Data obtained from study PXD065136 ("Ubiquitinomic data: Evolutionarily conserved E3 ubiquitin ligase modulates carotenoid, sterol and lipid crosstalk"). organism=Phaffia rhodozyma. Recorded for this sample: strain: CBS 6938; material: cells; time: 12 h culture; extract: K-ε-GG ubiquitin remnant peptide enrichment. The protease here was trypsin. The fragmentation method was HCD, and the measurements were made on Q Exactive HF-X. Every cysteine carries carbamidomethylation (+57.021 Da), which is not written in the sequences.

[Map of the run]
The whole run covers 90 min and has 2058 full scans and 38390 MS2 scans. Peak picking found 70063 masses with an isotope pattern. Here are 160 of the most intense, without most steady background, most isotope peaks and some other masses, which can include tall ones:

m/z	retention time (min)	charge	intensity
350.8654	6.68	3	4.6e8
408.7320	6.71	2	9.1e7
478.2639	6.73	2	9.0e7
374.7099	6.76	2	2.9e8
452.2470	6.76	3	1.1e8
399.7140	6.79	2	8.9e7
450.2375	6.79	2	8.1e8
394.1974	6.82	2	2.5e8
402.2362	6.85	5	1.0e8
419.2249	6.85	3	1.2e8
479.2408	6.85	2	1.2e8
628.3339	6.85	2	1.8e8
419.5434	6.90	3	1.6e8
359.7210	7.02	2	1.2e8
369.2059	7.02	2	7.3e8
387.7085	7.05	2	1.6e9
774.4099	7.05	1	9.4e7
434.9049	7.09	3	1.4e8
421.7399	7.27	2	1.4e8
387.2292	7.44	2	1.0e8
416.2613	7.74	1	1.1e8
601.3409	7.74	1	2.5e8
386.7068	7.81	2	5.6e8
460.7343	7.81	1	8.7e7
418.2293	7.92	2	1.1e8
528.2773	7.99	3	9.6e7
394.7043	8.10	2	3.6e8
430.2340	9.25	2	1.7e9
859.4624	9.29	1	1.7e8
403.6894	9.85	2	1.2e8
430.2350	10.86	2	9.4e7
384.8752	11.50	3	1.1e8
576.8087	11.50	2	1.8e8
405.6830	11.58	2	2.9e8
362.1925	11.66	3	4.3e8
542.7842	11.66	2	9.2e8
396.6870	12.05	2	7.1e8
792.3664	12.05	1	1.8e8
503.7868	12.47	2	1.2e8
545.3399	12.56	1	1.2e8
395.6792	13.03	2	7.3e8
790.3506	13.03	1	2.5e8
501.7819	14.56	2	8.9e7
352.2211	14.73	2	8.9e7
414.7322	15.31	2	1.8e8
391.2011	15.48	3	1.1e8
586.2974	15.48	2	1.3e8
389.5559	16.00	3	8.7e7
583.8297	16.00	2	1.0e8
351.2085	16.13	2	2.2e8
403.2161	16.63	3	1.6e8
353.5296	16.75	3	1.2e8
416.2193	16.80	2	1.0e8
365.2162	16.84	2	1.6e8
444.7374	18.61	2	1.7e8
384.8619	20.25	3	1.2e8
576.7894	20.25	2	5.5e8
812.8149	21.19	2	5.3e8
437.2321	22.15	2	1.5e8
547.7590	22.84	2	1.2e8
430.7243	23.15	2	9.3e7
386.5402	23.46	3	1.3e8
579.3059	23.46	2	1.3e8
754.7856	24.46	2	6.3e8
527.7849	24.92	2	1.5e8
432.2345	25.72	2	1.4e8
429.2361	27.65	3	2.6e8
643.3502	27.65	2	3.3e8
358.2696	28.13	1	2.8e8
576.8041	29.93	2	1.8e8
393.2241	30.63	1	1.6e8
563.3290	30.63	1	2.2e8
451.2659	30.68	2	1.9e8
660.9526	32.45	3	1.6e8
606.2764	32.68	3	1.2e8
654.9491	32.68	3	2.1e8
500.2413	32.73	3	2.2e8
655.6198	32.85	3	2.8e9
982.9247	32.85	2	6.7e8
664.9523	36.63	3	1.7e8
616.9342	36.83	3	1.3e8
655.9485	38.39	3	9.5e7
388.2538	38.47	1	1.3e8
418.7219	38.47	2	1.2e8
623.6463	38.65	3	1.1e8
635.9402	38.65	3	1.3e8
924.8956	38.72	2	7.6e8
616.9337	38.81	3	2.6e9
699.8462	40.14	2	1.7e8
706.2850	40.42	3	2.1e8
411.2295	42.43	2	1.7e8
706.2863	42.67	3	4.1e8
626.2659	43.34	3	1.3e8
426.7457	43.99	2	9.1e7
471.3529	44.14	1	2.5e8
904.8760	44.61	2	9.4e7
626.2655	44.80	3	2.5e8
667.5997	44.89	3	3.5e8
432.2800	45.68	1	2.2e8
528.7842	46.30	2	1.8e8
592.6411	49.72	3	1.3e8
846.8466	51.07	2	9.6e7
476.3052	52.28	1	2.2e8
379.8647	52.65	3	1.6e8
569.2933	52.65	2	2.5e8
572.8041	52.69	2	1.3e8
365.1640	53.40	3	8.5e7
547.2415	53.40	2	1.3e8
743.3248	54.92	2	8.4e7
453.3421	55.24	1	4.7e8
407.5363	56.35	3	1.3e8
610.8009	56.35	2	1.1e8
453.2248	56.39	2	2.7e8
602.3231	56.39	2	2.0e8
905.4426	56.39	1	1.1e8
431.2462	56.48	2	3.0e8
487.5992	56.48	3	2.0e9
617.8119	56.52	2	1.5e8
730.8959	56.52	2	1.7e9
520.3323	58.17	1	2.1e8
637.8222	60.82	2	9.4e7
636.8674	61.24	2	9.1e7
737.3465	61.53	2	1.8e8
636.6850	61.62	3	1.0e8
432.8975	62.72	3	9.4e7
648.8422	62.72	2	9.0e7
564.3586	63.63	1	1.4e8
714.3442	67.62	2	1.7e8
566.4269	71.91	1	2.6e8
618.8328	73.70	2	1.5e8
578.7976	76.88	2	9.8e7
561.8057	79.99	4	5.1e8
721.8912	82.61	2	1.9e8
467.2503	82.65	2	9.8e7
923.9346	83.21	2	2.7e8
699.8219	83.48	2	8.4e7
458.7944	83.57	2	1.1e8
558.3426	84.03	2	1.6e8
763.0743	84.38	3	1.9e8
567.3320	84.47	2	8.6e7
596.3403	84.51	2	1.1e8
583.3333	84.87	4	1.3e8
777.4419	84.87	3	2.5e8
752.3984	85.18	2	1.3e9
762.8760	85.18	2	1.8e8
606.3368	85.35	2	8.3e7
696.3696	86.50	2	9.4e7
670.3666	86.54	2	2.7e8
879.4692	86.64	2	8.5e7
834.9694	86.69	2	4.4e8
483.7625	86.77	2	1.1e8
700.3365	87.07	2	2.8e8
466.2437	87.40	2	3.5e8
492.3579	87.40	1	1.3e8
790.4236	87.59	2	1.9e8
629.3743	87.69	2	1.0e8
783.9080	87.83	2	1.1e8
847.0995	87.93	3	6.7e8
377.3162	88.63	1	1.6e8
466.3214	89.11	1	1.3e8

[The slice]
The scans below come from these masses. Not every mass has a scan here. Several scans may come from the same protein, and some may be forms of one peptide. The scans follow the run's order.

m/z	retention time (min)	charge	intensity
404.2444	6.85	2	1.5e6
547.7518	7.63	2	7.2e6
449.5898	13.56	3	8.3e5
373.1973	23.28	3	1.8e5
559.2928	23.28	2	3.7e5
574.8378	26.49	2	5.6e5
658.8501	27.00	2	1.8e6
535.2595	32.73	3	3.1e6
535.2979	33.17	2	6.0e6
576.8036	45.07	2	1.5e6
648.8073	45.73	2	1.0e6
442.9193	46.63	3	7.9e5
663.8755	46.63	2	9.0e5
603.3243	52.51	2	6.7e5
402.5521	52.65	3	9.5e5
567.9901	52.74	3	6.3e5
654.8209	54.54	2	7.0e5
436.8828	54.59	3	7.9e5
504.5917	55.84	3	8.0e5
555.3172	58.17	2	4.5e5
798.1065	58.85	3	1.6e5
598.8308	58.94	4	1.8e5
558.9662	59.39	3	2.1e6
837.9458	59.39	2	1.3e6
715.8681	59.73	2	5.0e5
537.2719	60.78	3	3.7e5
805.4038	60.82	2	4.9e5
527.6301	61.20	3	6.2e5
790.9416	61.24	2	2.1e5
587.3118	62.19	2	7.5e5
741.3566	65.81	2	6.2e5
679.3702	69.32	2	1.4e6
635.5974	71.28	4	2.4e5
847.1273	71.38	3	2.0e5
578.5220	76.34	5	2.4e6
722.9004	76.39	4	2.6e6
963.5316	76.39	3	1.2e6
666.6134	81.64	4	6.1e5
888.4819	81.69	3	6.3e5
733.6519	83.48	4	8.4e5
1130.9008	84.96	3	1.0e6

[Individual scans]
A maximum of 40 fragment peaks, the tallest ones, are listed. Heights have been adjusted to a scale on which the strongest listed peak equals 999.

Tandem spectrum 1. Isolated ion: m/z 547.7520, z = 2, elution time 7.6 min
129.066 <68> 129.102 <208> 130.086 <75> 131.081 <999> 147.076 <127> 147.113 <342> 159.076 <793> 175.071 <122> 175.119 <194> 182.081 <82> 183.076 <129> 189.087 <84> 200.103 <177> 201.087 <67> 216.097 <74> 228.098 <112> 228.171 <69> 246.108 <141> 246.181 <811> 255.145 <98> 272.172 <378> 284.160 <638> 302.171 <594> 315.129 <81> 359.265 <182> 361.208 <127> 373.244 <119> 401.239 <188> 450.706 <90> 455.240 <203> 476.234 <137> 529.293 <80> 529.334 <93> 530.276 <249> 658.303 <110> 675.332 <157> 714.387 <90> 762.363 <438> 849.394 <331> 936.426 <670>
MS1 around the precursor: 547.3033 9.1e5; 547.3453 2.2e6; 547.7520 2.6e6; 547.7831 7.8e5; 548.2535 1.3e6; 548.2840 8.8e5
Candidates:
#1 SASSSQADDVK: 99%
Fragment matches:
- y1-H2O, 129.102
- y1-NH3, 130.086
- a2, 131.081
- int SS-CO, 147.076
- y1, 147.113
- b2, 159.076
- int SS, 175.071
- int QA, 200.103
- int SQ, 216.097
- b3-H2O, 228.098
- y2-H2O, 228.171
- b3, 246.108
- y2, 246.181
- b4-H2O, 315.129
- y3, 361.208
- y4, 476.234
- y6-NH3, 658.303
- y6, 675.332
- y7, 762.363
- y8, 849.394
- y9, 936.426

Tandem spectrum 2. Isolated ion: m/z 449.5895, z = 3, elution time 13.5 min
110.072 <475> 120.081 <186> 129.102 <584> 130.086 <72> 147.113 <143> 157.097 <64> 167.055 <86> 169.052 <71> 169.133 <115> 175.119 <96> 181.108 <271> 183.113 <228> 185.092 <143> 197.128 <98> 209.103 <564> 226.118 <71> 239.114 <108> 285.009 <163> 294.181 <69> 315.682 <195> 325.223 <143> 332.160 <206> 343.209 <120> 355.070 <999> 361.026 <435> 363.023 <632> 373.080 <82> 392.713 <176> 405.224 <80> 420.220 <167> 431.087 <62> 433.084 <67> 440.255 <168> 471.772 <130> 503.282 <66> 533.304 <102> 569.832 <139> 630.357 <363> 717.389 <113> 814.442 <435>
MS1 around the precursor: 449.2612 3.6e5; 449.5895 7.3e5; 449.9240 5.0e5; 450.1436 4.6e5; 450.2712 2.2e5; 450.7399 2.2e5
Candidates:
#1 HAPVKPSPLASSR: 99%
Fragment matches:
- H immonium, 110.072
- y1, 175.119
- a2, 181.108
- b2, 209.103
- y6^2+, 315.682
- int PVK, 325.223
- y3-NH3, 332.160
- b4, 405.224
- y4, 420.220
- y9^2+, 471.772
- y5, 533.304
- y11^2+, 569.832
- y6, 630.357
- y7, 717.389

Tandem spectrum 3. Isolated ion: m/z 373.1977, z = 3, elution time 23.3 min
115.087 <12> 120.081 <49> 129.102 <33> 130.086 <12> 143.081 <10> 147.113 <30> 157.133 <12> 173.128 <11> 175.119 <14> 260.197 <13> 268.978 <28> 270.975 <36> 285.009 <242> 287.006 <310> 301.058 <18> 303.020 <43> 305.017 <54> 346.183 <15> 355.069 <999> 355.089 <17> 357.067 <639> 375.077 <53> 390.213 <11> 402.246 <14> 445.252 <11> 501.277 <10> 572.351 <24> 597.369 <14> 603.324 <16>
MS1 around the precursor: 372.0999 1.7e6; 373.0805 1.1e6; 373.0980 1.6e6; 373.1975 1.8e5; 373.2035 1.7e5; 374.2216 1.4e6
Candidates:
#1 MAIDK(+114.04)VNGR: 90%
Fragment matches:
- y1, 175.119
- y3, 346.183
- y4, 445.252

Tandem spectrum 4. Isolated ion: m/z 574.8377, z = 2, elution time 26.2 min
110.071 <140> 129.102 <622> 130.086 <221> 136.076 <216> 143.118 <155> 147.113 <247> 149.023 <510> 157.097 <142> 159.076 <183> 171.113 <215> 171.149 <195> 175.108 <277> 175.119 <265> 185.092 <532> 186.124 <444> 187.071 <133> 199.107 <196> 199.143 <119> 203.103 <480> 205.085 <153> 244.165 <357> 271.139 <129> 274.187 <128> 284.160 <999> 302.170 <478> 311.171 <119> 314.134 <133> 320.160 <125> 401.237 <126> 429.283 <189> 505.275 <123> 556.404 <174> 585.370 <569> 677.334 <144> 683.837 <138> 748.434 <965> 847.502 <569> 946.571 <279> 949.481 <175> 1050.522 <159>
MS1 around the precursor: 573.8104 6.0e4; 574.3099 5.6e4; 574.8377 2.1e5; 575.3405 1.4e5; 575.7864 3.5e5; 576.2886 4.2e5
Candidates:
#1 TTVVYGVGKPK: 99%
Fragment matches:
- y1-H2O, 129.102
- y1-NH3, 130.086
- Y immonium, 136.076
- y1, 147.113
- int GV, 157.097
- int VV-CO, 171.149
- a2, 175.108
- b2-H2O, 185.092
- int GK, 186.124
- int VV, 199.143
- b2, 203.103
- y2, 244.165
- b3-H2O, 284.160
- b3, 302.170
- int VYG, 320.160
- b4, 401.237
- y4, 429.283
- y6, 585.370
- y7, 748.434
- y8, 847.502
- y9, 946.571

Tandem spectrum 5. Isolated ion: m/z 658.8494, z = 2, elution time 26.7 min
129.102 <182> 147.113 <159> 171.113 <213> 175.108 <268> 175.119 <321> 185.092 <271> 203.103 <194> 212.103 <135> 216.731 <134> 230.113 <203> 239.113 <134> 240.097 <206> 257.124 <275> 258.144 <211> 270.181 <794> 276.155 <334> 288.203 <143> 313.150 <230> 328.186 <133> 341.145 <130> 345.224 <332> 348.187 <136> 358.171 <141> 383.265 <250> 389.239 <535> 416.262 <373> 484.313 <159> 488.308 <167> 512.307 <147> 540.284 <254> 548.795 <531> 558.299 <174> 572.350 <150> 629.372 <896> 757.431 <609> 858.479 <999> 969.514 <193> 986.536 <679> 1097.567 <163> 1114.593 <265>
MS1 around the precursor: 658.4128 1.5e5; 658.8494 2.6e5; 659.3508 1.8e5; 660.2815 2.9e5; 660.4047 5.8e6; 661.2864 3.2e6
Candidates:
#1 TTQQTQGGVAGLR: 99%
Fragment matches:
- int VA, 171.113
- a2, 175.108
- y1, 175.119
- b2-H2O, 185.092
- b2, 203.103
- int TQ-H2O, 212.103
- int TQ, 230.113
- int QQ, 257.124
- y2, 288.203
- b3-H2O, 313.150
- y3, 345.224
- int TQQ, 358.171
- y4, 416.262
- y11-H2O^2+, 548.795
- y6, 572.350
- y7, 629.372
- y8, 757.431
- y9, 858.479
- y10-NH3, 969.514
- y10, 986.536
- y11-NH3, 1097.567
- y11, 1114.593

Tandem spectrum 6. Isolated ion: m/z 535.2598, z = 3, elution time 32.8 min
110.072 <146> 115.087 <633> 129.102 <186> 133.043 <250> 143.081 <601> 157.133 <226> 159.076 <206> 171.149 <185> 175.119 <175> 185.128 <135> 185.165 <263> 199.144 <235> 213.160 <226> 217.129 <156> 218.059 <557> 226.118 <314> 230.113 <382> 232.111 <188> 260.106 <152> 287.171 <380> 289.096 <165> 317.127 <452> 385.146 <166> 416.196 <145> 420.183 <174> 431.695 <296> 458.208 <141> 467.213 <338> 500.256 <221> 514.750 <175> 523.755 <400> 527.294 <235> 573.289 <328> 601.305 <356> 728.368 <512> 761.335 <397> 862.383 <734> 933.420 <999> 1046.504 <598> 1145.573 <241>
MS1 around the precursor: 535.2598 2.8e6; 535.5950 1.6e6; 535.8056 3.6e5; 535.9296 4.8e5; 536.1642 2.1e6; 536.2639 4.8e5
Candidates:
#1 AAGCVVLATCTSHTR: 99%
Fragment matches:
- H immonium, 110.072
- a2, 115.087
- C(cam) immonium, 133.043
- b2, 143.081
- int LA-CO, 157.133
- int VV-CO, 171.149
- y1, 175.119
- int LA, 185.128
- int VL-CO, 185.165
- int VV, 199.144
- int VL, 213.160
- int GC, 218.059
- int CV-CO, 232.111
- int CV, 260.106
- int AGC, 289.096
- int GCV, 317.127
- int GCVV, 416.196
- y7^2+, 431.695
- y8-H2O^2+, 458.208
- y8^2+, 467.213
- y4, 500.256
- y9-H2O^2+, 514.750
- y9^2+, 523.755
- y10^2+, 573.289
- y5, 601.305
- y6, 761.335
- y7, 862.383
- y8, 933.420
- y9, 1046.504
- y10, 1145.573

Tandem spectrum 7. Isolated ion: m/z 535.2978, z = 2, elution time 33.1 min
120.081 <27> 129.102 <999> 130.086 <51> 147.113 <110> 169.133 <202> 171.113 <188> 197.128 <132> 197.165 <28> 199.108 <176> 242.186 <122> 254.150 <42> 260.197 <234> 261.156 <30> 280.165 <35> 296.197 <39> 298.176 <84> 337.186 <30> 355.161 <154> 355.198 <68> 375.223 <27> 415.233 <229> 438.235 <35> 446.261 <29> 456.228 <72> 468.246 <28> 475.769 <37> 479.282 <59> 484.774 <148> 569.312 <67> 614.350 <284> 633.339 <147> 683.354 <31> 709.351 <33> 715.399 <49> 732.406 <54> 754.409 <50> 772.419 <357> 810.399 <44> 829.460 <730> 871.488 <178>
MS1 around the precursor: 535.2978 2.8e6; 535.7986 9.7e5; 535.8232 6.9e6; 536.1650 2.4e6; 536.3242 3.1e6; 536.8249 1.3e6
Candidates:
#1 TPVGTPAADIK: 99%
Fragment matches:
- y1-H2O, 129.102
- y1-NH3, 130.086
- y1, 147.113
- int PV-CO, 169.133
- a2, 171.113
- int PV, 197.128
- b2, 199.108
- y2-H2O, 242.186
- int PVG, 254.150
- y2, 260.197
- b3-H2O, 280.165
- b3, 298.176
- b4-H2O, 337.186
- int PAAD, 355.161
- b4, 355.198
- y3, 375.223
- b5-H2O, 438.235
- y4, 446.261
- int PAADI, 468.246
- y10-H2O^2+, 475.769
- y10^2+, 484.774
- y6, 614.350
- y7, 715.399
- y8-H2O, 754.409
- y8, 772.419
- b9, 810.399
- y9, 871.488

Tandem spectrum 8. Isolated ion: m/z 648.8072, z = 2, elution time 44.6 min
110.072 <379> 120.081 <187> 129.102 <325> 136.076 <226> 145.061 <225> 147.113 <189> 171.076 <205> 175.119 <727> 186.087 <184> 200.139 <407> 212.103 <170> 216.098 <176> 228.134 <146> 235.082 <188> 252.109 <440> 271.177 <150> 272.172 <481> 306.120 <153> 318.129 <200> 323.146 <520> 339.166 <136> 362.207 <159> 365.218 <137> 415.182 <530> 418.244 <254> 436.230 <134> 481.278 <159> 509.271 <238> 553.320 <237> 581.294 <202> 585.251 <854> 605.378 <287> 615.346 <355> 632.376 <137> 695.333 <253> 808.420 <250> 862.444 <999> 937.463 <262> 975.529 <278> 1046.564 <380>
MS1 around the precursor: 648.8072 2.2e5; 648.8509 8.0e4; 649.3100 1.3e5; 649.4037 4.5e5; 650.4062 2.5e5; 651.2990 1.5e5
Candidates:
#1 SGSQENLSEFAK: 90%
Fragment matches:
- F immonium, 120.081
- y1-H2O, 129.102
- b2, 145.061
- y1, 147.113
- y2-H2O, 200.139
- y3, 365.218
- y5, 581.294
- y7, 808.420
- y8, 937.463

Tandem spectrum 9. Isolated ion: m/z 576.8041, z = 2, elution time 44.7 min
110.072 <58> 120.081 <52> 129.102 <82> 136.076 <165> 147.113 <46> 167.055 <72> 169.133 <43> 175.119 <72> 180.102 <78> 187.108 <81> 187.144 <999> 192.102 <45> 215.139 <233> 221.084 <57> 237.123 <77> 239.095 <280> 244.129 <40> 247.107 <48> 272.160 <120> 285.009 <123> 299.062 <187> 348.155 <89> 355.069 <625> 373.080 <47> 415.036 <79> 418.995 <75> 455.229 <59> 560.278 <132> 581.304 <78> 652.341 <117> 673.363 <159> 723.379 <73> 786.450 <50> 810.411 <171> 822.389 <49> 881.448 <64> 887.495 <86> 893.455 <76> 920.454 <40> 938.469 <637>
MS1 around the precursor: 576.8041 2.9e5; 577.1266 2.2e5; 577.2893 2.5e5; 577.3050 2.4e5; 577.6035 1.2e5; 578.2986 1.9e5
Candidates:
#1 TIGASAASATFR: 99%
Fragment matches:
- F immonium, 120.081
- y1, 175.119
- a2, 187.144
- b2, 215.139
- b3, 272.160
- y5, 581.304
- y6, 652.341
- y7, 723.379
- y8, 810.411
- y9, 881.448
- y10-H2O, 920.454
- y10, 938.469

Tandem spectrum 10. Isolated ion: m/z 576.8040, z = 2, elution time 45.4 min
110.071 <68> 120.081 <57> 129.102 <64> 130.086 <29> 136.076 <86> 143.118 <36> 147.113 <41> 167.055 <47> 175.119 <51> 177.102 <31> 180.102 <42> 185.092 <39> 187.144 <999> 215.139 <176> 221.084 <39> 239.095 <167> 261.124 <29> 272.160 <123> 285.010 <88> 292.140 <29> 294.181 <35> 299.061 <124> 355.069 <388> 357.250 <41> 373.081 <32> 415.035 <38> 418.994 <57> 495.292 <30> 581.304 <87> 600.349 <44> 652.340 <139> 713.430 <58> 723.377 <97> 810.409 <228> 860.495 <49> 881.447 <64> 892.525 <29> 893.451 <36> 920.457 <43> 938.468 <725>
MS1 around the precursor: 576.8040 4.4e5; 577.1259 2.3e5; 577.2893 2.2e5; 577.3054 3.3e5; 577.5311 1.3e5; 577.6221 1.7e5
The same precursor as scan 9. Shared peaks include scan 9's b3, y1, y5, y6, y7, y8, y9 and y10.
Candidates:
#1 TIGASAASATFR: 99%
Fragment matches:
- F immonium, 120.081
- y1, 175.119
- a2, 187.144
- b2, 215.139
- b3, 272.160
- y5, 581.304
- y6, 652.340
- y7, 723.377
- y8, 810.409
- y9, 881.447
- y10-H2O, 920.457
- y10, 938.468

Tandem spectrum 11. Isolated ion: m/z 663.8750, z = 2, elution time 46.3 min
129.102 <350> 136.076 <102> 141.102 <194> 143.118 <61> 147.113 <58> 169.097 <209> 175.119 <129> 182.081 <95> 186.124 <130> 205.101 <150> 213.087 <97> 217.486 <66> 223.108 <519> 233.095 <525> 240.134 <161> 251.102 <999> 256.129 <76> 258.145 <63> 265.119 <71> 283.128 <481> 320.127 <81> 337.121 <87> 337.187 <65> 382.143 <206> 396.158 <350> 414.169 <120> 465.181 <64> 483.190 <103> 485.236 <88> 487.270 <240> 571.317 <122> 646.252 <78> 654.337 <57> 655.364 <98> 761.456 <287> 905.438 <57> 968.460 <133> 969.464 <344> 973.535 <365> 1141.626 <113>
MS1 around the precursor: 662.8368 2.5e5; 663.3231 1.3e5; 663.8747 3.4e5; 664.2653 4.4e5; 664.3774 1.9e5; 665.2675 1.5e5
Candidates:
#1 GKPAPDPYLLGAK: 90%
Fragment matches:
- y1-H2O, 129.102
- Y immonium, 136.076
- y1, 147.113
- b2-NH3, 169.097
- b2, 186.124
- y3-NH3, 258.145
- b4-NH3, 337.187
- y9^2+, 487.270
- y11^2+, 571.317
- parent-NH3^2+, 655.364
- y7, 761.456
- y9, 973.535
- y11, 1141.626

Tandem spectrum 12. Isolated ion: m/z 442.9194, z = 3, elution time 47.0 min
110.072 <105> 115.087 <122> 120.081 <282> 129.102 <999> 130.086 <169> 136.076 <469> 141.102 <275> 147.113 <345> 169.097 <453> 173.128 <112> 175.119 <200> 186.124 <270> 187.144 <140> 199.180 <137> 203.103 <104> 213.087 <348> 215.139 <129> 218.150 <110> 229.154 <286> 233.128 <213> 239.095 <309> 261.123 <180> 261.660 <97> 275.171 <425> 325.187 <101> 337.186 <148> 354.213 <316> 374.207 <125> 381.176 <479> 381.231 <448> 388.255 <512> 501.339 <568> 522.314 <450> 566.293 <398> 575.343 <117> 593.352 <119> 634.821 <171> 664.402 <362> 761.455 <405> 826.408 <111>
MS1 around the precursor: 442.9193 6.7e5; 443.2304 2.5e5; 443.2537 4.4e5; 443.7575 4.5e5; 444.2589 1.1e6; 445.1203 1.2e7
Same neutral mass as scan 11, at another charge. Shared peaks include scan 11's b2, y1 and y7.
Candidates:
#1 GKPAPDPYLLGAK: 99%
Fragment matches:
- y1-H2O, 129.102
- y1-NH3, 130.086
- Y immonium, 136.076
- y1, 147.113
- b2-NH3, 169.097
- b2, 186.124
- int PD, 213.087
- y2, 218.150
- int PY-CO, 233.128
- int PY, 261.123
- y3, 275.171
- b4-NH3, 337.186
- b4, 354.213
- int PYL, 374.207
- int PAPD, 381.176
- y7^2+, 381.231
- y4, 388.255
- y5, 501.339
- b6, 566.293
- y6, 664.402
- y7, 761.455
- b8, 826.408

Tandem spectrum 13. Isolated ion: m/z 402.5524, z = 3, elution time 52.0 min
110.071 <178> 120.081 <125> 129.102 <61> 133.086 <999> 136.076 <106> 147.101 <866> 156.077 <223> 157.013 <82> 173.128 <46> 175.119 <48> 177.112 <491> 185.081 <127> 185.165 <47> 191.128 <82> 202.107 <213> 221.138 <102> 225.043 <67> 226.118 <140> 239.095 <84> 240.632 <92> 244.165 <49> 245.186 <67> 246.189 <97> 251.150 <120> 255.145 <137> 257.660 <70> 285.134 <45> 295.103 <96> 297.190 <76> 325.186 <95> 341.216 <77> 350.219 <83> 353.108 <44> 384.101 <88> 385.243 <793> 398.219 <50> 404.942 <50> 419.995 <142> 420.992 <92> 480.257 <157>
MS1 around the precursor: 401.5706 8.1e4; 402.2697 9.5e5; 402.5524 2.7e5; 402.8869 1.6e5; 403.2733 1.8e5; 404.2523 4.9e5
Candidates:
#1 VLHFQTPQVH: 60%
Fragment matches:
- H immonium, 110.071
- F immonium, 120.081
- y1, 156.077
- a2, 185.165
- y4^2+, 240.632
- y2, 255.145
- b3, 350.219
- y4, 480.257

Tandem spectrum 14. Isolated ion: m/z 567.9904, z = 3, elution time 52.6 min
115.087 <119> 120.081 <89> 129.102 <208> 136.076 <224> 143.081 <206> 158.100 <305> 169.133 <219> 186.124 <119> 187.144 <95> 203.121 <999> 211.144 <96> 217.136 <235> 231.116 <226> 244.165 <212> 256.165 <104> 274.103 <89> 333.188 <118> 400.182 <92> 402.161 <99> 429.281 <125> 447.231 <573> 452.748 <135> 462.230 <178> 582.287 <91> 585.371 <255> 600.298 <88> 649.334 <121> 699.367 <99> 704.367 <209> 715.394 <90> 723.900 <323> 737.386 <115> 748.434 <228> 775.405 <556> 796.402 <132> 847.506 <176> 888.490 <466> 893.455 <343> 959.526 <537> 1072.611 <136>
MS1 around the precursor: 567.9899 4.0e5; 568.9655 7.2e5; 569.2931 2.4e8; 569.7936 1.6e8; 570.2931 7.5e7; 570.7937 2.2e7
Compared with scan 4, the neutral mass is about 553.29 Da heavier. Shared peaks include scan 4's y2, y4, y6, y7 and y8.
Candidates:
#1 AALPSNTTVVYGVGKPK: 90%
Fragment matches:
- a2, 115.087
- y1-H2O, 129.102
- Y immonium, 136.076
- b2, 143.081
- y2, 244.165
- b3, 256.165
- int PSNT, 400.182
- y4, 429.281
- y6, 585.371
- int PSNTTV, 600.298
- y14^2+, 723.900
- y7, 748.434
- y8, 847.506

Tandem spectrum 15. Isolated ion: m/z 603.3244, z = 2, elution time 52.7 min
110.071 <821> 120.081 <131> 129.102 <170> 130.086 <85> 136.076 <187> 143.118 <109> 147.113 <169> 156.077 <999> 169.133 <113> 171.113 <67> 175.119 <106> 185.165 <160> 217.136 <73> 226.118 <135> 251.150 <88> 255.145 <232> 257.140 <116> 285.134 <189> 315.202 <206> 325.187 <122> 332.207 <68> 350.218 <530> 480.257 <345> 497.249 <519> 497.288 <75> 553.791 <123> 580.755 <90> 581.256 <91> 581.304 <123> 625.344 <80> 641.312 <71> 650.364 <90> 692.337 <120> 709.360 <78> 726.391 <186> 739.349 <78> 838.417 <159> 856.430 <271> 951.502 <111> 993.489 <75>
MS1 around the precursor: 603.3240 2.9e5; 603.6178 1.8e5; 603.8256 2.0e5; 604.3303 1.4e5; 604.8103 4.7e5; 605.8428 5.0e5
Candidates:
#1 VLHFQTPQVH: 99%
Fragment matches:
- H immonium, 110.071
- F immonium, 120.081
- y1, 156.077
- a2, 185.165
- int PQ, 226.118
- int LH, 251.150
- y2, 255.145
- int HF-CO, 257.140
- int HF, 285.134
- int PQV, 325.187
- b3-H2O, 332.207
- b3, 350.218
- y4, 480.257
- y8^2+, 497.249
- b4, 497.288
- y9^2+, 553.791
- y5, 581.304
- b5, 625.344
- y6-NH3, 692.337
- y6, 709.360
- b6, 726.391
- y7-H2O, 838.417
- y7, 856.430
- b8, 951.502
- y8, 993.489

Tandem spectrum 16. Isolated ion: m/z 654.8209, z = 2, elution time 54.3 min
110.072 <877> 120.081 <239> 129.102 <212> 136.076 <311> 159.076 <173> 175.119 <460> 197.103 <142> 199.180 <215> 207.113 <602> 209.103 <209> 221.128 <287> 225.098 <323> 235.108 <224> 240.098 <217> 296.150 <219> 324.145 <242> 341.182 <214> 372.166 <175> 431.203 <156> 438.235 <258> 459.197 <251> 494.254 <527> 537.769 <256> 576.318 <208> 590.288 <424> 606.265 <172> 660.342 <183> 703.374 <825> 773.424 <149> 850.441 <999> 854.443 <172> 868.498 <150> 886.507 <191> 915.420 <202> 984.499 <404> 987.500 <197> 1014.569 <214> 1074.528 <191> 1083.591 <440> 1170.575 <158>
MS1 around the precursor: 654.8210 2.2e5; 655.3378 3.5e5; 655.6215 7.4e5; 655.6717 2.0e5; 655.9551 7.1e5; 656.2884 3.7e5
Candidates:
#1 SFSHFLNATER: 99%
Fragment matches:
- H immonium, 110.072
- F immonium, 120.081
- y1, 175.119
- int SH-CO, 197.103
- a2, 207.113
- int SH, 225.098
- b2, 235.108
- int FSH, 372.166
- a4, 431.203
- b4, 459.197
- y8^2+, 494.254
- y9^2+, 537.769
- y5, 590.288
- b5, 606.265
- y6, 703.374
- y7, 850.441
- y8, 987.500
- y9, 1074.528

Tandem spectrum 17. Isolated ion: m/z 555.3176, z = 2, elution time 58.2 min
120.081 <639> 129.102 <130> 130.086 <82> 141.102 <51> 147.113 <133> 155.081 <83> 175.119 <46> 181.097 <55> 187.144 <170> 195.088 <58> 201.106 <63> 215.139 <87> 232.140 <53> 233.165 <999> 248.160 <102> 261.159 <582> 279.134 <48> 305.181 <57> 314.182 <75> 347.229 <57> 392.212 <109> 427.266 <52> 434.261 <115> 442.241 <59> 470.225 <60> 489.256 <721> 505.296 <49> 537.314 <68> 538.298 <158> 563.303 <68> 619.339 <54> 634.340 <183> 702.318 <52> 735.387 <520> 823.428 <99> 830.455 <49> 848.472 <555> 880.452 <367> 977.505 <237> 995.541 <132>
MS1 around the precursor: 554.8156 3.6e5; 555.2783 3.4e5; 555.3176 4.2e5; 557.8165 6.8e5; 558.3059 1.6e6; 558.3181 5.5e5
Candidates:
#1 IFITAESVTK via the M+1 peak: 99%
Fragment matches:
- F immonium, 120.081
- y1-H2O, 129.102
- y1-NH3, 130.086
- y1, 147.113
- int IT-CO, 187.144
- int IT, 215.139
- a2, 233.165
- y2, 248.160
- b2, 261.159
- y3, 347.229
- y4, 434.261
- y5, 563.303
- y6, 634.340
- y7, 735.387
- y8-H2O, 830.455
- y8, 848.472
- y9, 995.541

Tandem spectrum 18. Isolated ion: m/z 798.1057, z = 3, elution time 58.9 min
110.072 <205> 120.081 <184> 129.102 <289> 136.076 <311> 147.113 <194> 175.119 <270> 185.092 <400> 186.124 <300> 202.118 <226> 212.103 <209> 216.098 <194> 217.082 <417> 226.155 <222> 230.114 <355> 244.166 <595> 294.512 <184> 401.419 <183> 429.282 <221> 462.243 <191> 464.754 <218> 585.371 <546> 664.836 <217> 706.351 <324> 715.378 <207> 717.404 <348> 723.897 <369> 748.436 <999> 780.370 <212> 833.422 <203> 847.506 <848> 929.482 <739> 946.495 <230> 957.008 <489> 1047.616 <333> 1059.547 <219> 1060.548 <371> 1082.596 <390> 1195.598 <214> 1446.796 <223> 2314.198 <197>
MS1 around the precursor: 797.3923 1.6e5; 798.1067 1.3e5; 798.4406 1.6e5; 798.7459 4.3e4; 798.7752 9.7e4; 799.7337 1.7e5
Compared with scan 14, the neutral mass is about 690.35 Da heavier. Recurring here: scan 14's y2, y4, y6, y7, y8 and y14^2+. Moved by the same mass: scan 14's b2 to 833.422 (b8 here).
Candidates:
#1 QTPQVHAALPSNTTVVYGVGKPK: 90%
Fragment matches:
- H immonium, 110.072
- y1-H2O, 129.102
- Y immonium, 136.076
- y1, 147.113
- int PS, 185.092
- int GK, 186.124
- a2, 202.118
- b2-H2O, 212.103
- int NT, 216.098
- y2-H2O, 226.155
- b2, 230.114
- y2, 244.166
- y4, 429.282
- int PQVH, 462.243
- b9-H2O^2+, 464.754
- y6, 585.371
- b13-NH3^2+, 664.836
- y14^2+, 723.897
- y7, 748.436
- b8, 833.422
- y8, 847.506
- b9-NH3, 929.482
- y10, 1047.616
- y14, 1446.796

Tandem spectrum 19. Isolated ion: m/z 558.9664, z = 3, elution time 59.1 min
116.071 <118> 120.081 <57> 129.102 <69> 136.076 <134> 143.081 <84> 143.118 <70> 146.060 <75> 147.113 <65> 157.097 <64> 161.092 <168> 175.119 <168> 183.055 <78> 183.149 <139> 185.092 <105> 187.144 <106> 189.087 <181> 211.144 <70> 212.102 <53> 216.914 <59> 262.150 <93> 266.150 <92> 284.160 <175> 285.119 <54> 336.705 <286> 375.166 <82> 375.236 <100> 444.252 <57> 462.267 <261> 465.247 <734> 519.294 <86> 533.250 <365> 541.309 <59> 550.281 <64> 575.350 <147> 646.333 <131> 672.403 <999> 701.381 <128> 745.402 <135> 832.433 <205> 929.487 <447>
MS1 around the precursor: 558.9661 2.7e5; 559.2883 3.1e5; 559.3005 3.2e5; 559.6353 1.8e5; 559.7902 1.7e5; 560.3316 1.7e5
Candidates:
#1 NPYSEK(+114.04)AVPLSSLR: 99%
Fragment matches:
- Y immonium, 136.076
- y1, 175.119
- b2, 212.102
- y6^2+, 336.705
- b3, 375.166
- y3, 375.236
- y4-H2O, 444.252
- y4, 462.267
- y5, 575.350
- y6, 672.403

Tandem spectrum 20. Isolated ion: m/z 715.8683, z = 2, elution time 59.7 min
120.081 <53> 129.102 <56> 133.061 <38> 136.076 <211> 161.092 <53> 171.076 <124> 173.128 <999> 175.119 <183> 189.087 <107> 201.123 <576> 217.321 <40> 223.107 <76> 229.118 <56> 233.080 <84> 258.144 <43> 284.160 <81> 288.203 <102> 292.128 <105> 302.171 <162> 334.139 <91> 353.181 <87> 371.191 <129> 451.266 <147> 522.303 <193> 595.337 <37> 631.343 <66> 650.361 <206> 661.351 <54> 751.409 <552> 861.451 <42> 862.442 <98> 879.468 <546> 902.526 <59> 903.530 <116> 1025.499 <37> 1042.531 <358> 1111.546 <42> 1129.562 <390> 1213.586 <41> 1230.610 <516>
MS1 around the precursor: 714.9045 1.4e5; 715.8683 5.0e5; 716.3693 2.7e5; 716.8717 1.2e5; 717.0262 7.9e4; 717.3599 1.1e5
Candidates:
#1 SITSYQTQAYLR: 99%
Fragment matches:
- Y immonium, 136.076
- int TS-CO, 161.092
- int TS-H2O, 171.076
- a2, 173.128
- y1, 175.119
- int TS, 189.087
- b2, 201.123
- b3-H2O, 284.160
- y2, 288.203
- int YQ, 292.128
- b3, 302.171
- b4-H2O, 371.191
- y3, 451.266
- y4, 522.303
- y5, 650.361
- y6, 751.409
- y7-H2O, 861.451
- y7-NH3, 862.442
- y7, 879.468
- y8-NH3, 1025.499
- y8, 1042.531
- y9-H2O, 1111.546
- y9, 1129.562
- y10-NH3, 1213.586
- y10, 1230.610

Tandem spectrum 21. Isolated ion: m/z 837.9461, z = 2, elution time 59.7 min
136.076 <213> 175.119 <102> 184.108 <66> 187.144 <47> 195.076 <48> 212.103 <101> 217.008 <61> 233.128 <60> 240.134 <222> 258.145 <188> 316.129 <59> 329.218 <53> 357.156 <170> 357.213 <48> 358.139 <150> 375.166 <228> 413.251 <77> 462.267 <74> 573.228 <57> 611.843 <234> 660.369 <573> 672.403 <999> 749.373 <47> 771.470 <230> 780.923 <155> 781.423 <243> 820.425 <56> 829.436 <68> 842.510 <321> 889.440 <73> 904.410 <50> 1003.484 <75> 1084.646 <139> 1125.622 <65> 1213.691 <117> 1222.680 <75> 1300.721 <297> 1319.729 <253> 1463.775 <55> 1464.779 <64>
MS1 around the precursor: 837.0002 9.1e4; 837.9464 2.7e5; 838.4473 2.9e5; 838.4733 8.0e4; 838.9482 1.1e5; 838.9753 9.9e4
Same neutral mass as scan 19, in a different charge state. Shared peaks include scan 19's b2, b3, y1, y4 and y6.
Candidates:
#1 NPYSEK(+114.04)AVPLSSLR: 99%
Fragment matches:
- Y immonium, 136.076
- y1, 175.119
- a2, 184.108
- b2-NH3, 195.076
- b2, 212.103
- b3-H2O, 357.156
- b3-NH3, 358.139
- b3, 375.166
- int K(+114.04)AV, 413.251
- y4, 462.267
- b5-H2O, 573.228
- y6, 672.403
- y7, 771.470
- y13^2+, 780.923
- y13^2+ 13C, 781.423
- parent-NH3^2+, 829.436
- y8, 842.510
- b7, 904.410
- b8, 1003.484
- y9, 1084.646
- y10, 1213.691
- y11, 1300.721
- y12, 1463.775
- y12 13C, 1464.779

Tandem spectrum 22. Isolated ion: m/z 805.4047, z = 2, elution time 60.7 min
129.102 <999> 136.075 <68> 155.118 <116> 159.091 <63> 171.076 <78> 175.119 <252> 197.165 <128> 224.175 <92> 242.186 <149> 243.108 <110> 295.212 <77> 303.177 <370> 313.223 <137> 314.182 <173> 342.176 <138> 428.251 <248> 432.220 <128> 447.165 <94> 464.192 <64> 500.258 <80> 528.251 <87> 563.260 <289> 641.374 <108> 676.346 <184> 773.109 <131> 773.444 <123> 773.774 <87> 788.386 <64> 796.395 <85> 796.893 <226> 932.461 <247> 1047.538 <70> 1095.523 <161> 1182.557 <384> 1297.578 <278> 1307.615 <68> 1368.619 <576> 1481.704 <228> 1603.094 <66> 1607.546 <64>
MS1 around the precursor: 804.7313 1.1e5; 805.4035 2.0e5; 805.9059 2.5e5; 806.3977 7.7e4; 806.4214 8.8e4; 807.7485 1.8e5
Candidates:
#1 KLADSYQQIMEQR: 99%
Fragment matches:
- Y immonium, 136.075
- y1, 175.119
- b2-H2O, 224.175
- b2, 242.186
- b3-H2O, 295.212
- y2, 303.177
- b3, 313.223
- b4, 428.251
- y3, 432.220
- y4, 563.260
- y5, 676.346
- b7-H2O, 788.386
- parent-H2O^2+, 796.395
- parent-NH3^2+, 796.893
- y7, 932.461
- b9, 1047.538
- y8, 1095.523
- y9, 1182.557
- y10, 1297.578
- y11, 1368.619
- y12, 1481.704

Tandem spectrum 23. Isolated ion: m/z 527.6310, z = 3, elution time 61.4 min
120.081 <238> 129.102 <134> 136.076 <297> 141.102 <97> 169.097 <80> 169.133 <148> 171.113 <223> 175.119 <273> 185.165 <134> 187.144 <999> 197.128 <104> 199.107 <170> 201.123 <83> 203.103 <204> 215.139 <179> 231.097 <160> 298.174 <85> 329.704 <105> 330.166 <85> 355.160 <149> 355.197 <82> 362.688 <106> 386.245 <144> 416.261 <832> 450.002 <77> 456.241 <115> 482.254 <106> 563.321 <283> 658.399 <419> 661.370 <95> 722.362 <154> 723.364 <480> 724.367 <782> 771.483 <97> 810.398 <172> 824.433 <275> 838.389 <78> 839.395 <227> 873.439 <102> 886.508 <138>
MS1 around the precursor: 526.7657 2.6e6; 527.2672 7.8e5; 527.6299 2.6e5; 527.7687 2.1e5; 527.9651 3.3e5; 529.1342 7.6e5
Compared with scan 7, the neutral mass is about 511.29 Da heavier. Recurring here: that scan's b2, b3, b4 and b9. Moved by the same mass: scan 7's y1 to 658.399 (y5 here), y2 to 771.483 (y6 here), y3 to 886.508 (y7 here).
Candidates:
#1 TPVGTPAADIK(+114.04)GALR: 99%
Fragment matches:
- a2, 171.113
- y1, 175.119
- b2, 199.107
- b3, 298.174
- y5^2+, 329.704
- int PAAD, 355.160
- b4, 355.197
- y6^2+, 386.245
- y4, 416.261
- b5, 456.241
- y10^2+, 563.321
- y5, 658.399
- y6, 771.483
- b9, 810.398
- y7, 886.508

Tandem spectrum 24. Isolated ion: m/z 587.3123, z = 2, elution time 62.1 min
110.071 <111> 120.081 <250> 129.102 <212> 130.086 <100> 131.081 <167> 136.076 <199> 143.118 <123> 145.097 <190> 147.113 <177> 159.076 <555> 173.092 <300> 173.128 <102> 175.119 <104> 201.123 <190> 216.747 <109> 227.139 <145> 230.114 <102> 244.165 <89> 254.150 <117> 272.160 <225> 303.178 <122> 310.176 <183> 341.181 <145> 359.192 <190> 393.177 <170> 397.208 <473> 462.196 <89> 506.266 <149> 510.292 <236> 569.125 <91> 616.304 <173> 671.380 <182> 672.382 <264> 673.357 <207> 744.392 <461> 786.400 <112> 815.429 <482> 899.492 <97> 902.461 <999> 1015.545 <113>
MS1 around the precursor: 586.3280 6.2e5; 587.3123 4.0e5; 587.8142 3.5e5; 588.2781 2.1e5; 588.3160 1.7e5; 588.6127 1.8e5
Candidates:
#1 TGLSAAYISYK: 99%
Fragment matches:
- y1-H2O, 129.102
- y1-NH3, 130.086
- a2, 131.081
- Y immonium, 136.076
- y1, 147.113
- b2, 159.076
- int LS-CO, 173.128
- int LS, 201.123
- int SAA, 230.114
- a3, 244.165
- b3-H2O, 254.150
- b3, 272.160
- y2, 310.176
- b4-H2O, 341.181
- b4, 359.192
- int SAAY, 393.177
- y3, 397.208
- y4, 510.292
- y5, 673.357
- y6, 744.392
- y7, 815.429
- y8, 902.461
- y9, 1015.545

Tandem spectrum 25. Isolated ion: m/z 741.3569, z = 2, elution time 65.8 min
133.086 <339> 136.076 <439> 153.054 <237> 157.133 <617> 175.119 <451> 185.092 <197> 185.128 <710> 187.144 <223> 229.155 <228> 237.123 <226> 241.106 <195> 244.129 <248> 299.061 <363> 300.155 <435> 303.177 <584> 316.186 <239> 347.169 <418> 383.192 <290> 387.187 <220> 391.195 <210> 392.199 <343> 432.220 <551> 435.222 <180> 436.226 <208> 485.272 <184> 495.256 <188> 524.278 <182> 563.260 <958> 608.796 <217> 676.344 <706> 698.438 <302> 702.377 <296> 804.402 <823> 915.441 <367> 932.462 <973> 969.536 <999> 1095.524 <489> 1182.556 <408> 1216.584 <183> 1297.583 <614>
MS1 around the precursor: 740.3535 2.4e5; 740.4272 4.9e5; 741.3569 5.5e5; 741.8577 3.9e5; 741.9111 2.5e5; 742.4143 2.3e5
Relative to scan 22, this peptide measures about 128.10 Da lighter. The peaks in common include scan 22's y2, y3, y4, y5, y7, y8, y9 and y10. Moved by the same mass: scan 22's b3 to 185.128 (b2 here), b4 to 300.155 (b3 here).
Candidates:
#1 LADSYQQIMEQR: 99%
Fragment matches:
- Y immonium, 136.076
- a2, 157.133
- y1, 175.119
- b2, 185.128
- b3, 300.155
- y2, 303.177
- b4, 387.187
- y3, 432.220
- y4, 563.260
- y5, 676.344
- y6, 804.402
- y7-NH3, 915.441
- y7, 932.462
- y8, 1095.524
- y9, 1182.556
- y10, 1297.583

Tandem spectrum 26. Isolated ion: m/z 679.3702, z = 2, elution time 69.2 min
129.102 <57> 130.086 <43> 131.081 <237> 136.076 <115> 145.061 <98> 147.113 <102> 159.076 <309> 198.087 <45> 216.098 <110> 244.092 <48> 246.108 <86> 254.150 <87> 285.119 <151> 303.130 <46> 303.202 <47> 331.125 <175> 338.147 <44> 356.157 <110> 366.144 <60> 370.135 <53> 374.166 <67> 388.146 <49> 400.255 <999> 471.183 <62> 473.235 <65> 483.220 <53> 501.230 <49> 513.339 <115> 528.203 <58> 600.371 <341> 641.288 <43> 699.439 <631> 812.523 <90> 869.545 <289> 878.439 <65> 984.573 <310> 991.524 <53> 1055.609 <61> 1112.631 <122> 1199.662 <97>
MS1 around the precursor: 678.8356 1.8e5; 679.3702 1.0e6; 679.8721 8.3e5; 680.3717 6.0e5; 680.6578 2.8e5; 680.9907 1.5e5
Candidates:
#1 SASGADGIVSLPGVK: 99%
Fragment matches:
- y1-H2O, 129.102
- y1-NH3, 130.086
- a2, 131.081
- int SG, 145.061
- y1, 147.113
- b2, 159.076
- int ASG-H2O, 198.087
- int ASG, 216.098
- int GAD, 244.092
- b3, 246.108
- int PGV, 254.150
- b4-H2O, 285.119
- b4, 303.130
- y3, 303.202
- int SGAD, 331.125
- b5-H2O, 356.157
- b5, 374.166
- y4, 400.255
- b6-H2O, 471.183
- y5, 513.339
- b7-H2O, 528.203
- y6, 600.371
- b8-H2O, 641.288
- y7, 699.439
- y8, 812.523
- y9, 869.545
- y10, 984.573
- y11, 1055.609
- y12, 1112.631
- y13, 1199.662

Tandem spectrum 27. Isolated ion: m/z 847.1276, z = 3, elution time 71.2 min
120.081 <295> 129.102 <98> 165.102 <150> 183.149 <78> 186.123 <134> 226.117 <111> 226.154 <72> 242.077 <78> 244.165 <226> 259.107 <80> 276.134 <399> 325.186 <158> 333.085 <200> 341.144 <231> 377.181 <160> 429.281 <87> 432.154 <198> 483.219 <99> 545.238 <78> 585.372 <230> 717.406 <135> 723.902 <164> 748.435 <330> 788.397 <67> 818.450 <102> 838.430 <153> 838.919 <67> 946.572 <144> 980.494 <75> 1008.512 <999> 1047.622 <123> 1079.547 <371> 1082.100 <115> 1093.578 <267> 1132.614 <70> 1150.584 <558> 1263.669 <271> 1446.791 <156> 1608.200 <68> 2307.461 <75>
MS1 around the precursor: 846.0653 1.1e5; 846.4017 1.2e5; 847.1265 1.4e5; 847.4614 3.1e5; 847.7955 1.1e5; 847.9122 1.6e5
Against scan 18, this peptide measures about 147.07 Da heavier. Recurring here: scan 18's y2, y4, y6, y7, y10, y14 and y14^2+. Moved by the same mass: scan 18's b2 to 377.181 (b3 here), b8 to 980.494 (b9 here).
Candidates:
#1 FQTPQVHAALPSNTTVVYGVGKPK: 90%
Fragment matches:
- F immonium, 120.081
- y1-H2O, 129.102
- int GK, 186.123
- int PQ, 226.117
- y2-H2O, 226.154
- y2, 244.165
- b2-NH3, 259.107
- b2, 276.134
- int PQV, 325.186
- b3, 377.181
- y4, 429.281
- y6, 585.372
- y14^2+, 723.902
- y7, 748.435
- b15-H2O^2+, 788.397
- y9, 946.572
- b9, 980.494
- y10, 1047.622
- y21^2+, 1082.100
- b10, 1093.578
- y22^2+, 1132.614
- y14, 1446.791

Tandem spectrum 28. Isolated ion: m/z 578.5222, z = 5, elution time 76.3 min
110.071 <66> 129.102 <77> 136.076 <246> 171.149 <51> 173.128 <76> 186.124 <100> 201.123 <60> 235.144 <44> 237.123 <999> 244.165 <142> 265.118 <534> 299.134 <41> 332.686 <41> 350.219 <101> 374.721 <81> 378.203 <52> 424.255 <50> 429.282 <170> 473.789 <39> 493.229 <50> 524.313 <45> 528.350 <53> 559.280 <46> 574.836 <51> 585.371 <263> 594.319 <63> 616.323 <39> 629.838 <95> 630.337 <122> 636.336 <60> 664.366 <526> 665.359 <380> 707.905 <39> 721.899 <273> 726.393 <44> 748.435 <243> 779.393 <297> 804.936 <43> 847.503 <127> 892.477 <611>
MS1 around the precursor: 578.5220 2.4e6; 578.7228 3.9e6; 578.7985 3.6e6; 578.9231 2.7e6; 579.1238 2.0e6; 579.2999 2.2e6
Compared with scan 27, this peptide measures about 349.21 Da heavier. Shared peaks include scan 27's y2, y4, y6 and y7. Shifted by that mass: that scan's b3 to 726.393 (b6 here).
Candidates:
#1 VLHFQTPQVHAALPSNTTVVYGVGKPK: 99%
Fragment matches:
- H immonium, 110.071
- y1-H2O, 129.102
- Y immonium, 136.076
- y2, 244.165
- int PSN, 299.134
- b3, 350.219
- y7^2+, 374.721
- y8^2+, 424.255
- y4, 429.282
- y9^2+, 473.789
- y10^2+, 524.313
- y5, 528.350
- y11^2+, 574.836
- y6, 585.371
- b10^2+, 594.319
- b11^2+, 629.838
- b11^2+ 13C, 630.337
- b12^2+, 665.359
- b13^2+, 721.899
- b6, 726.393
- y7, 748.435
- b15-H2O^2+, 804.936
- y8, 847.503
Probably co-isolated: TYLDPSSFVK [z=2] - b2 265.118, b3 378.203, b4 493.229, y6 664.366, y7 779.393, y8 892.477

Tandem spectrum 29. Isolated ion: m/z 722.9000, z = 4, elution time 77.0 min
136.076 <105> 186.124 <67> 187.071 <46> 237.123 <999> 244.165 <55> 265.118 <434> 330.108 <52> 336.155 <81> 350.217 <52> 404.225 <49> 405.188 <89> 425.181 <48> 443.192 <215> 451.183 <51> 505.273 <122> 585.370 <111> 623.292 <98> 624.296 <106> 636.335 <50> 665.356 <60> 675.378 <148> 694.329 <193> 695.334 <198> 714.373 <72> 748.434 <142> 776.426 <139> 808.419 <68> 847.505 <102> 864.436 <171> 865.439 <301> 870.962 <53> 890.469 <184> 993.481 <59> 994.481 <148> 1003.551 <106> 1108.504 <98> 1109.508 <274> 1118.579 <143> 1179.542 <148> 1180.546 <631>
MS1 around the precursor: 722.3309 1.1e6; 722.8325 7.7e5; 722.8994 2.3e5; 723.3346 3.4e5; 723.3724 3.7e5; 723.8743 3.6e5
The same neutral mass as scan 28, at another charge. Shared peaks include that scan's b3, b12^2+, y2, y6, y7 and y8.
Candidates:
#1 VLHFQTPQVHAALPSNTTVVYGVGKPK: 90%
Fragment matches:
- Y immonium, 136.076
- y2, 244.165
- b3, 350.217
- y6, 585.370
- b12^2+, 665.356
- y13^2+, 675.378
- y7, 748.434
- y8, 847.505
- b16^2+, 870.962

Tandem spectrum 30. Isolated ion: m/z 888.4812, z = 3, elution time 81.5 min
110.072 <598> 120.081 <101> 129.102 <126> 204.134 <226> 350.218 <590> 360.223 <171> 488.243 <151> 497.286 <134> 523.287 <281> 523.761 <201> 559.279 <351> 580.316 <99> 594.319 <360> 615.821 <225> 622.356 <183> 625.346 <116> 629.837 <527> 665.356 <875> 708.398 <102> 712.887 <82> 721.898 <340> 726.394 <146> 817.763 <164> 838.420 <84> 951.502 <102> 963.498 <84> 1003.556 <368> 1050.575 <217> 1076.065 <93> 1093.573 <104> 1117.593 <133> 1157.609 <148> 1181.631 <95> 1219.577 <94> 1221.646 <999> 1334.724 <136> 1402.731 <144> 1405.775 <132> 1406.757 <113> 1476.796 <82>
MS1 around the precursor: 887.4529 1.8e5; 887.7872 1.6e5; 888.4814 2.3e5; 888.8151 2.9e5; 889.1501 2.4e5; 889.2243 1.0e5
Against scan 29, this peptide measures about 225.15 Da lighter. Recurring here: scan 29's b3 and b12^2+. Moved by the same mass: scan 29's y6 to 360.223 (y4 here), y7 to 523.287 (y5 here), y8 to 622.356 (y6 here).
Candidates:
#1 VLHFQTPQVHAALPSNTTVVYGVGK: 99%
Fragment matches:
- H immonium, 110.072
- F immonium, 120.081
- y1-H2O, 129.102
- y2, 204.134
- b3, 350.218
- y4, 360.223
- b4, 497.286
- y5, 523.287
- b10^2+, 594.319
- y6, 622.356
- b5, 625.346
- b11^2+, 629.837
- b12^2+, 665.356
- b13-H2O^2+, 712.887
- b13^2+, 721.898
- b6, 726.394
- y23^3+, 817.763
- b8, 951.502
- b18-NH3^2+, 963.498
- b9, 1050.575
- y22^2+, 1157.609
- y12, 1221.646
- y13, 1334.724
- y14, 1405.775
- y15, 1476.796

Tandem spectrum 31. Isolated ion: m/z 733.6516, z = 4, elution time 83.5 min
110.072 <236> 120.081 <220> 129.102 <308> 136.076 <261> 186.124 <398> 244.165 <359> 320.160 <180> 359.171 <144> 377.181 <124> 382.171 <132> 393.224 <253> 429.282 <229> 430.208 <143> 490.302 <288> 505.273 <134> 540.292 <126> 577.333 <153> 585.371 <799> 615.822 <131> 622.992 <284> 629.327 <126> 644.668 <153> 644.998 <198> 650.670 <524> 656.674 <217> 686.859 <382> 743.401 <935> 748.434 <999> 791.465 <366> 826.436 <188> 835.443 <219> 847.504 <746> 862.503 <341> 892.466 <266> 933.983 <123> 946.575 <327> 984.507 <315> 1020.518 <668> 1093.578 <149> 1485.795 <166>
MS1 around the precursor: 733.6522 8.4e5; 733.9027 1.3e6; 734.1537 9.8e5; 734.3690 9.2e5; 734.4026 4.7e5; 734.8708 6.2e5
Against scan 28, the neutral mass is about 43.00 Da heavier. The peaks in common include scan 28's y2, y4, y6, y7 and y8. Shifted by that mass, divided by the ion's charge: that scan's b3 to 393.224, b10^2+ to 615.822, b12^2+ to 686.859, b13^2+ to 743.401.
Candidates:
#1 (+43.01)-VLHFQTPQVHAALPSNTTVVYGVGKPK: 55%
Fragment matches:
- H immonium, 110.072
- F immonium, 120.081
- y1-H2O, 129.102
- Y immonium, 136.076
- int GK, 186.124
- y2, 244.165
- int VYG, 320.160
- int FQT-H2O, 359.171
- int FQT, 377.181
- b3, 393.224
- y4, 429.282
- b4, 540.292
- y6, 585.371
- b10^2+, 615.822
- b12^2+, 686.859
- b13^2+, 743.401
- y7, 748.434
- b15-H2O^2+, 826.436
- b15^2+, 835.443
- y8, 847.504
- b16^2+, 892.466
- b17-H2O^2+, 933.983
- y9, 946.575
- b18-H2O^2+, 984.507
- b9, 1093.578
- b13, 1485.795

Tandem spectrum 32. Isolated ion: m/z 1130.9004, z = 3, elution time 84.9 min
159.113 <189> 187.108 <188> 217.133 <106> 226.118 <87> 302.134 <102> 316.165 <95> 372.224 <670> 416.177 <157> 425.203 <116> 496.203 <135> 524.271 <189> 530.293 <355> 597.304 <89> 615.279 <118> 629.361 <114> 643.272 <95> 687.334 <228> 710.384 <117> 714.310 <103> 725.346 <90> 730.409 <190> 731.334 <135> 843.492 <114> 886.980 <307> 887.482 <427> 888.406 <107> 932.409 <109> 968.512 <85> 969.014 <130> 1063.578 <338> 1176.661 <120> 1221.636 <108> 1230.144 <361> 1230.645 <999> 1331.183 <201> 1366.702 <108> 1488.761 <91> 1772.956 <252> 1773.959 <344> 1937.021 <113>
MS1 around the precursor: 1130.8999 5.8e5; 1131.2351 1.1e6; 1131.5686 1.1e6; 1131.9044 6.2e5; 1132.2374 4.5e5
Candidates:
#1 SVDNPFAGGSPPTEVYPQEK(+114.04)IGYLTVGTPAGK: 90%
Fragment matches:
- a2, 159.113
- b2, 187.108
- int PQ, 226.118
- b3, 302.134
- int PFA, 316.165
- y4, 372.224
- b4, 416.177
- int PPTE, 425.203
- b5-NH3, 496.203
- int PPTEV, 524.271
- y6, 530.293
- y7, 629.361
- b6-NH3, 643.272
- int PPTEVY, 687.334
- int PQEK(+114.04)I, 710.384
- b7-NH3, 714.310
- y8, 730.409
- b7, 731.334
- y9, 843.492
- y16^2+, 886.980
- y16^2+ 13C, 887.482
- b10, 932.409
- y17^2+, 968.512
- y17^2+ 13C, 969.014
- y11, 1063.578
- y12, 1176.661
- y22-NH3^2+, 1221.636
- y22^2+, 1230.144
- y22^2+ 13C, 1230.645
- y16, 1772.956
- y16 13C, 1773.959

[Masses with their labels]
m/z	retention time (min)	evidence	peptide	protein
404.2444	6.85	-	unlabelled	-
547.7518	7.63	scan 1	SASSSQADDVK	Nascent polypeptide-associated complex subunit beta (A0A0F7SK58)
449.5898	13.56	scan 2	HAPVKPSPLASSR	Transmembrane protein (A0A0F7SPY6)
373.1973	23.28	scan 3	MAIDK(+114.04)VNGR	Nuclear cap-binding complex, subunit NCBP1/CBP80 (A0A0F7SP02)
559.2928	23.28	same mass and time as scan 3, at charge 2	MAIDK(+114.04)VNGR	Nuclear cap-binding complex, subunit NCBP1/CBP80 (A0A0F7SP02)
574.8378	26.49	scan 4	TTVVYGVGKPK	Nascent polypeptide-associated complex subunit beta (A0A0F7SK58)
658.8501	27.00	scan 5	TTQQTQGGVAGLR	Mitochondrial carrier (A0A0F7SEG4)
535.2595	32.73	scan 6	AAGCVVLATCTSHTR	Phosphatase (A0A0F7SPR5)
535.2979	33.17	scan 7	TPVGTPAADIK	Phosphatase (A0A0F7SPR5)
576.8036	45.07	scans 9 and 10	TIGASAASATFR	Mitochondrial carrier (A0A0F7SEG4)
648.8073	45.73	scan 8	SGSQENLSEFAK	Phosphatase (A0A0F7SPR5)
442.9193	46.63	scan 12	GKPAPDPYLLGAK	Phosphatase (A0A0F7SPR5)
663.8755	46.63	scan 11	GKPAPDPYLLGAK	Phosphatase (A0A0F7SPR5)
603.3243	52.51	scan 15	VLHFQTPQVH	Nascent polypeptide-associated complex subunit beta (A0A0F7SK58)
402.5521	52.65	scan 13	VLHFQTPQVH (uncertain)	Nascent polypeptide-associated complex subunit beta (A0A0F7SK58), if the peptide is right
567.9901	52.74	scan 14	AALPSNTTVVYGVGKPK	Nascent polypeptide-associated complex subunit beta (A0A0F7SK58)
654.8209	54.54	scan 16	SFSHFLNATER	Nuclear cap-binding complex, subunit NCBP1/CBP80 (A0A0F7SP02)
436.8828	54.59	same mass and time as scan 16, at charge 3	SFSHFLNATER	Nuclear cap-binding complex, subunit NCBP1/CBP80 (A0A0F7SP02)
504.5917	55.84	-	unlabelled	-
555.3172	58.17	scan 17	IFITAESVTK via the M+1 peak	Phosphatase (A0A0F7SPR5)
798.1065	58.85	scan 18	QTPQVHAALPSNTTVVYGVGKPK	Nascent polypeptide-associated complex subunit beta (A0A0F7SK58)
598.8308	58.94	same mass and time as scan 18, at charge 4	QTPQVHAALPSNTTVVYGVGKPK	Nascent polypeptide-associated complex subunit beta (A0A0F7SK58)
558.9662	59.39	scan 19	NPYSEK(+114.04)AVPLSSLR	Transmembrane protein (A0A0F7SPY6)
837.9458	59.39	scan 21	NPYSEK(+114.04)AVPLSSLR	Transmembrane protein (A0A0F7SPY6)
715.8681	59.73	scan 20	SITSYQTQAYLR	Mitochondrial carrier (A0A0F7SEG4)
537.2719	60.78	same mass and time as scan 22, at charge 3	KLADSYQQIMEQR	Nascent polypeptide-associated complex subunit beta (A0A0F7SK58)
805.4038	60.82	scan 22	KLADSYQQIMEQR	Nascent polypeptide-associated complex subunit beta (A0A0F7SK58)
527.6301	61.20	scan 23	TPVGTPAADIK(+114.04)GALR	Phosphatase (A0A0F7SPR5)
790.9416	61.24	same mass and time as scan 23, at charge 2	TPVGTPAADIK(+114.04)GALR	Phosphatase (A0A0F7SPR5)
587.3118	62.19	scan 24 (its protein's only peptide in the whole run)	TGLSAAYISYK	NADH dehydrogenase subunits 2, 5, and related proteins (A0A0F7SF89) (rests on one peptide)
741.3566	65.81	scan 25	LADSYQQIMEQR	Nascent polypeptide-associated complex subunit beta (A0A0F7SK58)
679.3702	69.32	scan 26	SASGADGIVSLPGVK	Phosphatase (A0A0F7SPR5)
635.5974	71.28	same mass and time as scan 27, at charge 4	FQTPQVHAALPSNTTVVYGVGKPK	Nascent polypeptide-associated complex subunit beta (A0A0F7SK58)
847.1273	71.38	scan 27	FQTPQVHAALPSNTTVVYGVGKPK	Nascent polypeptide-associated complex subunit beta (A0A0F7SK58)
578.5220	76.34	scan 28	VLHFQTPQVHAALPSNTTVVYGVGKPK	Nascent polypeptide-associated complex subunit beta (A0A0F7SK58)
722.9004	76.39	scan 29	VLHFQTPQVHAALPSNTTVVYGVGKPK	Nascent polypeptide-associated complex subunit beta (A0A0F7SK58)
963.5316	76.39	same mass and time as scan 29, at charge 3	VLHFQTPQVHAALPSNTTVVYGVGKPK	Nascent polypeptide-associated complex subunit beta (A0A0F7SK58)
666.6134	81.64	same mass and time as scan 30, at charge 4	VLHFQTPQVHAALPSNTTVVYGVGK	Nascent polypeptide-associated complex subunit beta (A0A0F7SK58)
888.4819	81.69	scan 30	VLHFQTPQVHAALPSNTTVVYGVGK	Nascent polypeptide-associated complex subunit beta (A0A0F7SK58)
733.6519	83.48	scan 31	(+43.01)-VLHFQTPQVHAALPSNTTVVYGVGKPK (uncertain)	Nascent polypeptide-associated complex subunit beta (A0A0F7SK58), if the peptide is right
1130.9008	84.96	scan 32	SVDNPFAGGSPPTEVYPQEK(+114.04)IGYLTVGTPAGK	Transmembrane protein (A0A0F7SPY6)

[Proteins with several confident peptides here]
- Scans 1, 4, 14, 15, 18, 22, 25, 27, 28, 29 and 30: 10 peptides of Nascent polypeptide-associated complex subunit beta (A0A0F7SK58, Phaffia rhodozyma). These scans cover residues 29-39, 67-93 and 113-125 of its 161 residues. Scans 13 and 31 may belong here too.
- Scans 2, 19, 21 and 32: 3 peptides of Transmembrane protein (A0A0F7SPY6, Phaffia rhodozyma). These scans cover residues 96-109, 141-153 and 214-245 of its 297 residues.
- Scans 3 and 16: 2 peptides of Nuclear cap-binding complex, subunit NCBP1/CBP80 (A0A0F7SP02, Phaffia rhodozyma). These scans cover residues 647-657 and 739-747 of its 924 residues.
- Scans 5, 9, 10 and 20: 3 peptides of Mitochondrial carrier (A0A0F7SEG4, Phaffia rhodozyma). These scans cover residues 388-399, 529-540 and 551-563 of its 705 residues.
- Scans 6, 7, 8, 11, 12, 17, 23 and 26: 7 peptides of Phosphatase (A0A0F7SPR5, Phaffia rhodozyma). These scans cover residues 90-104, 149-171, 195-209, 262-273 and 280-294 of its 299 residues.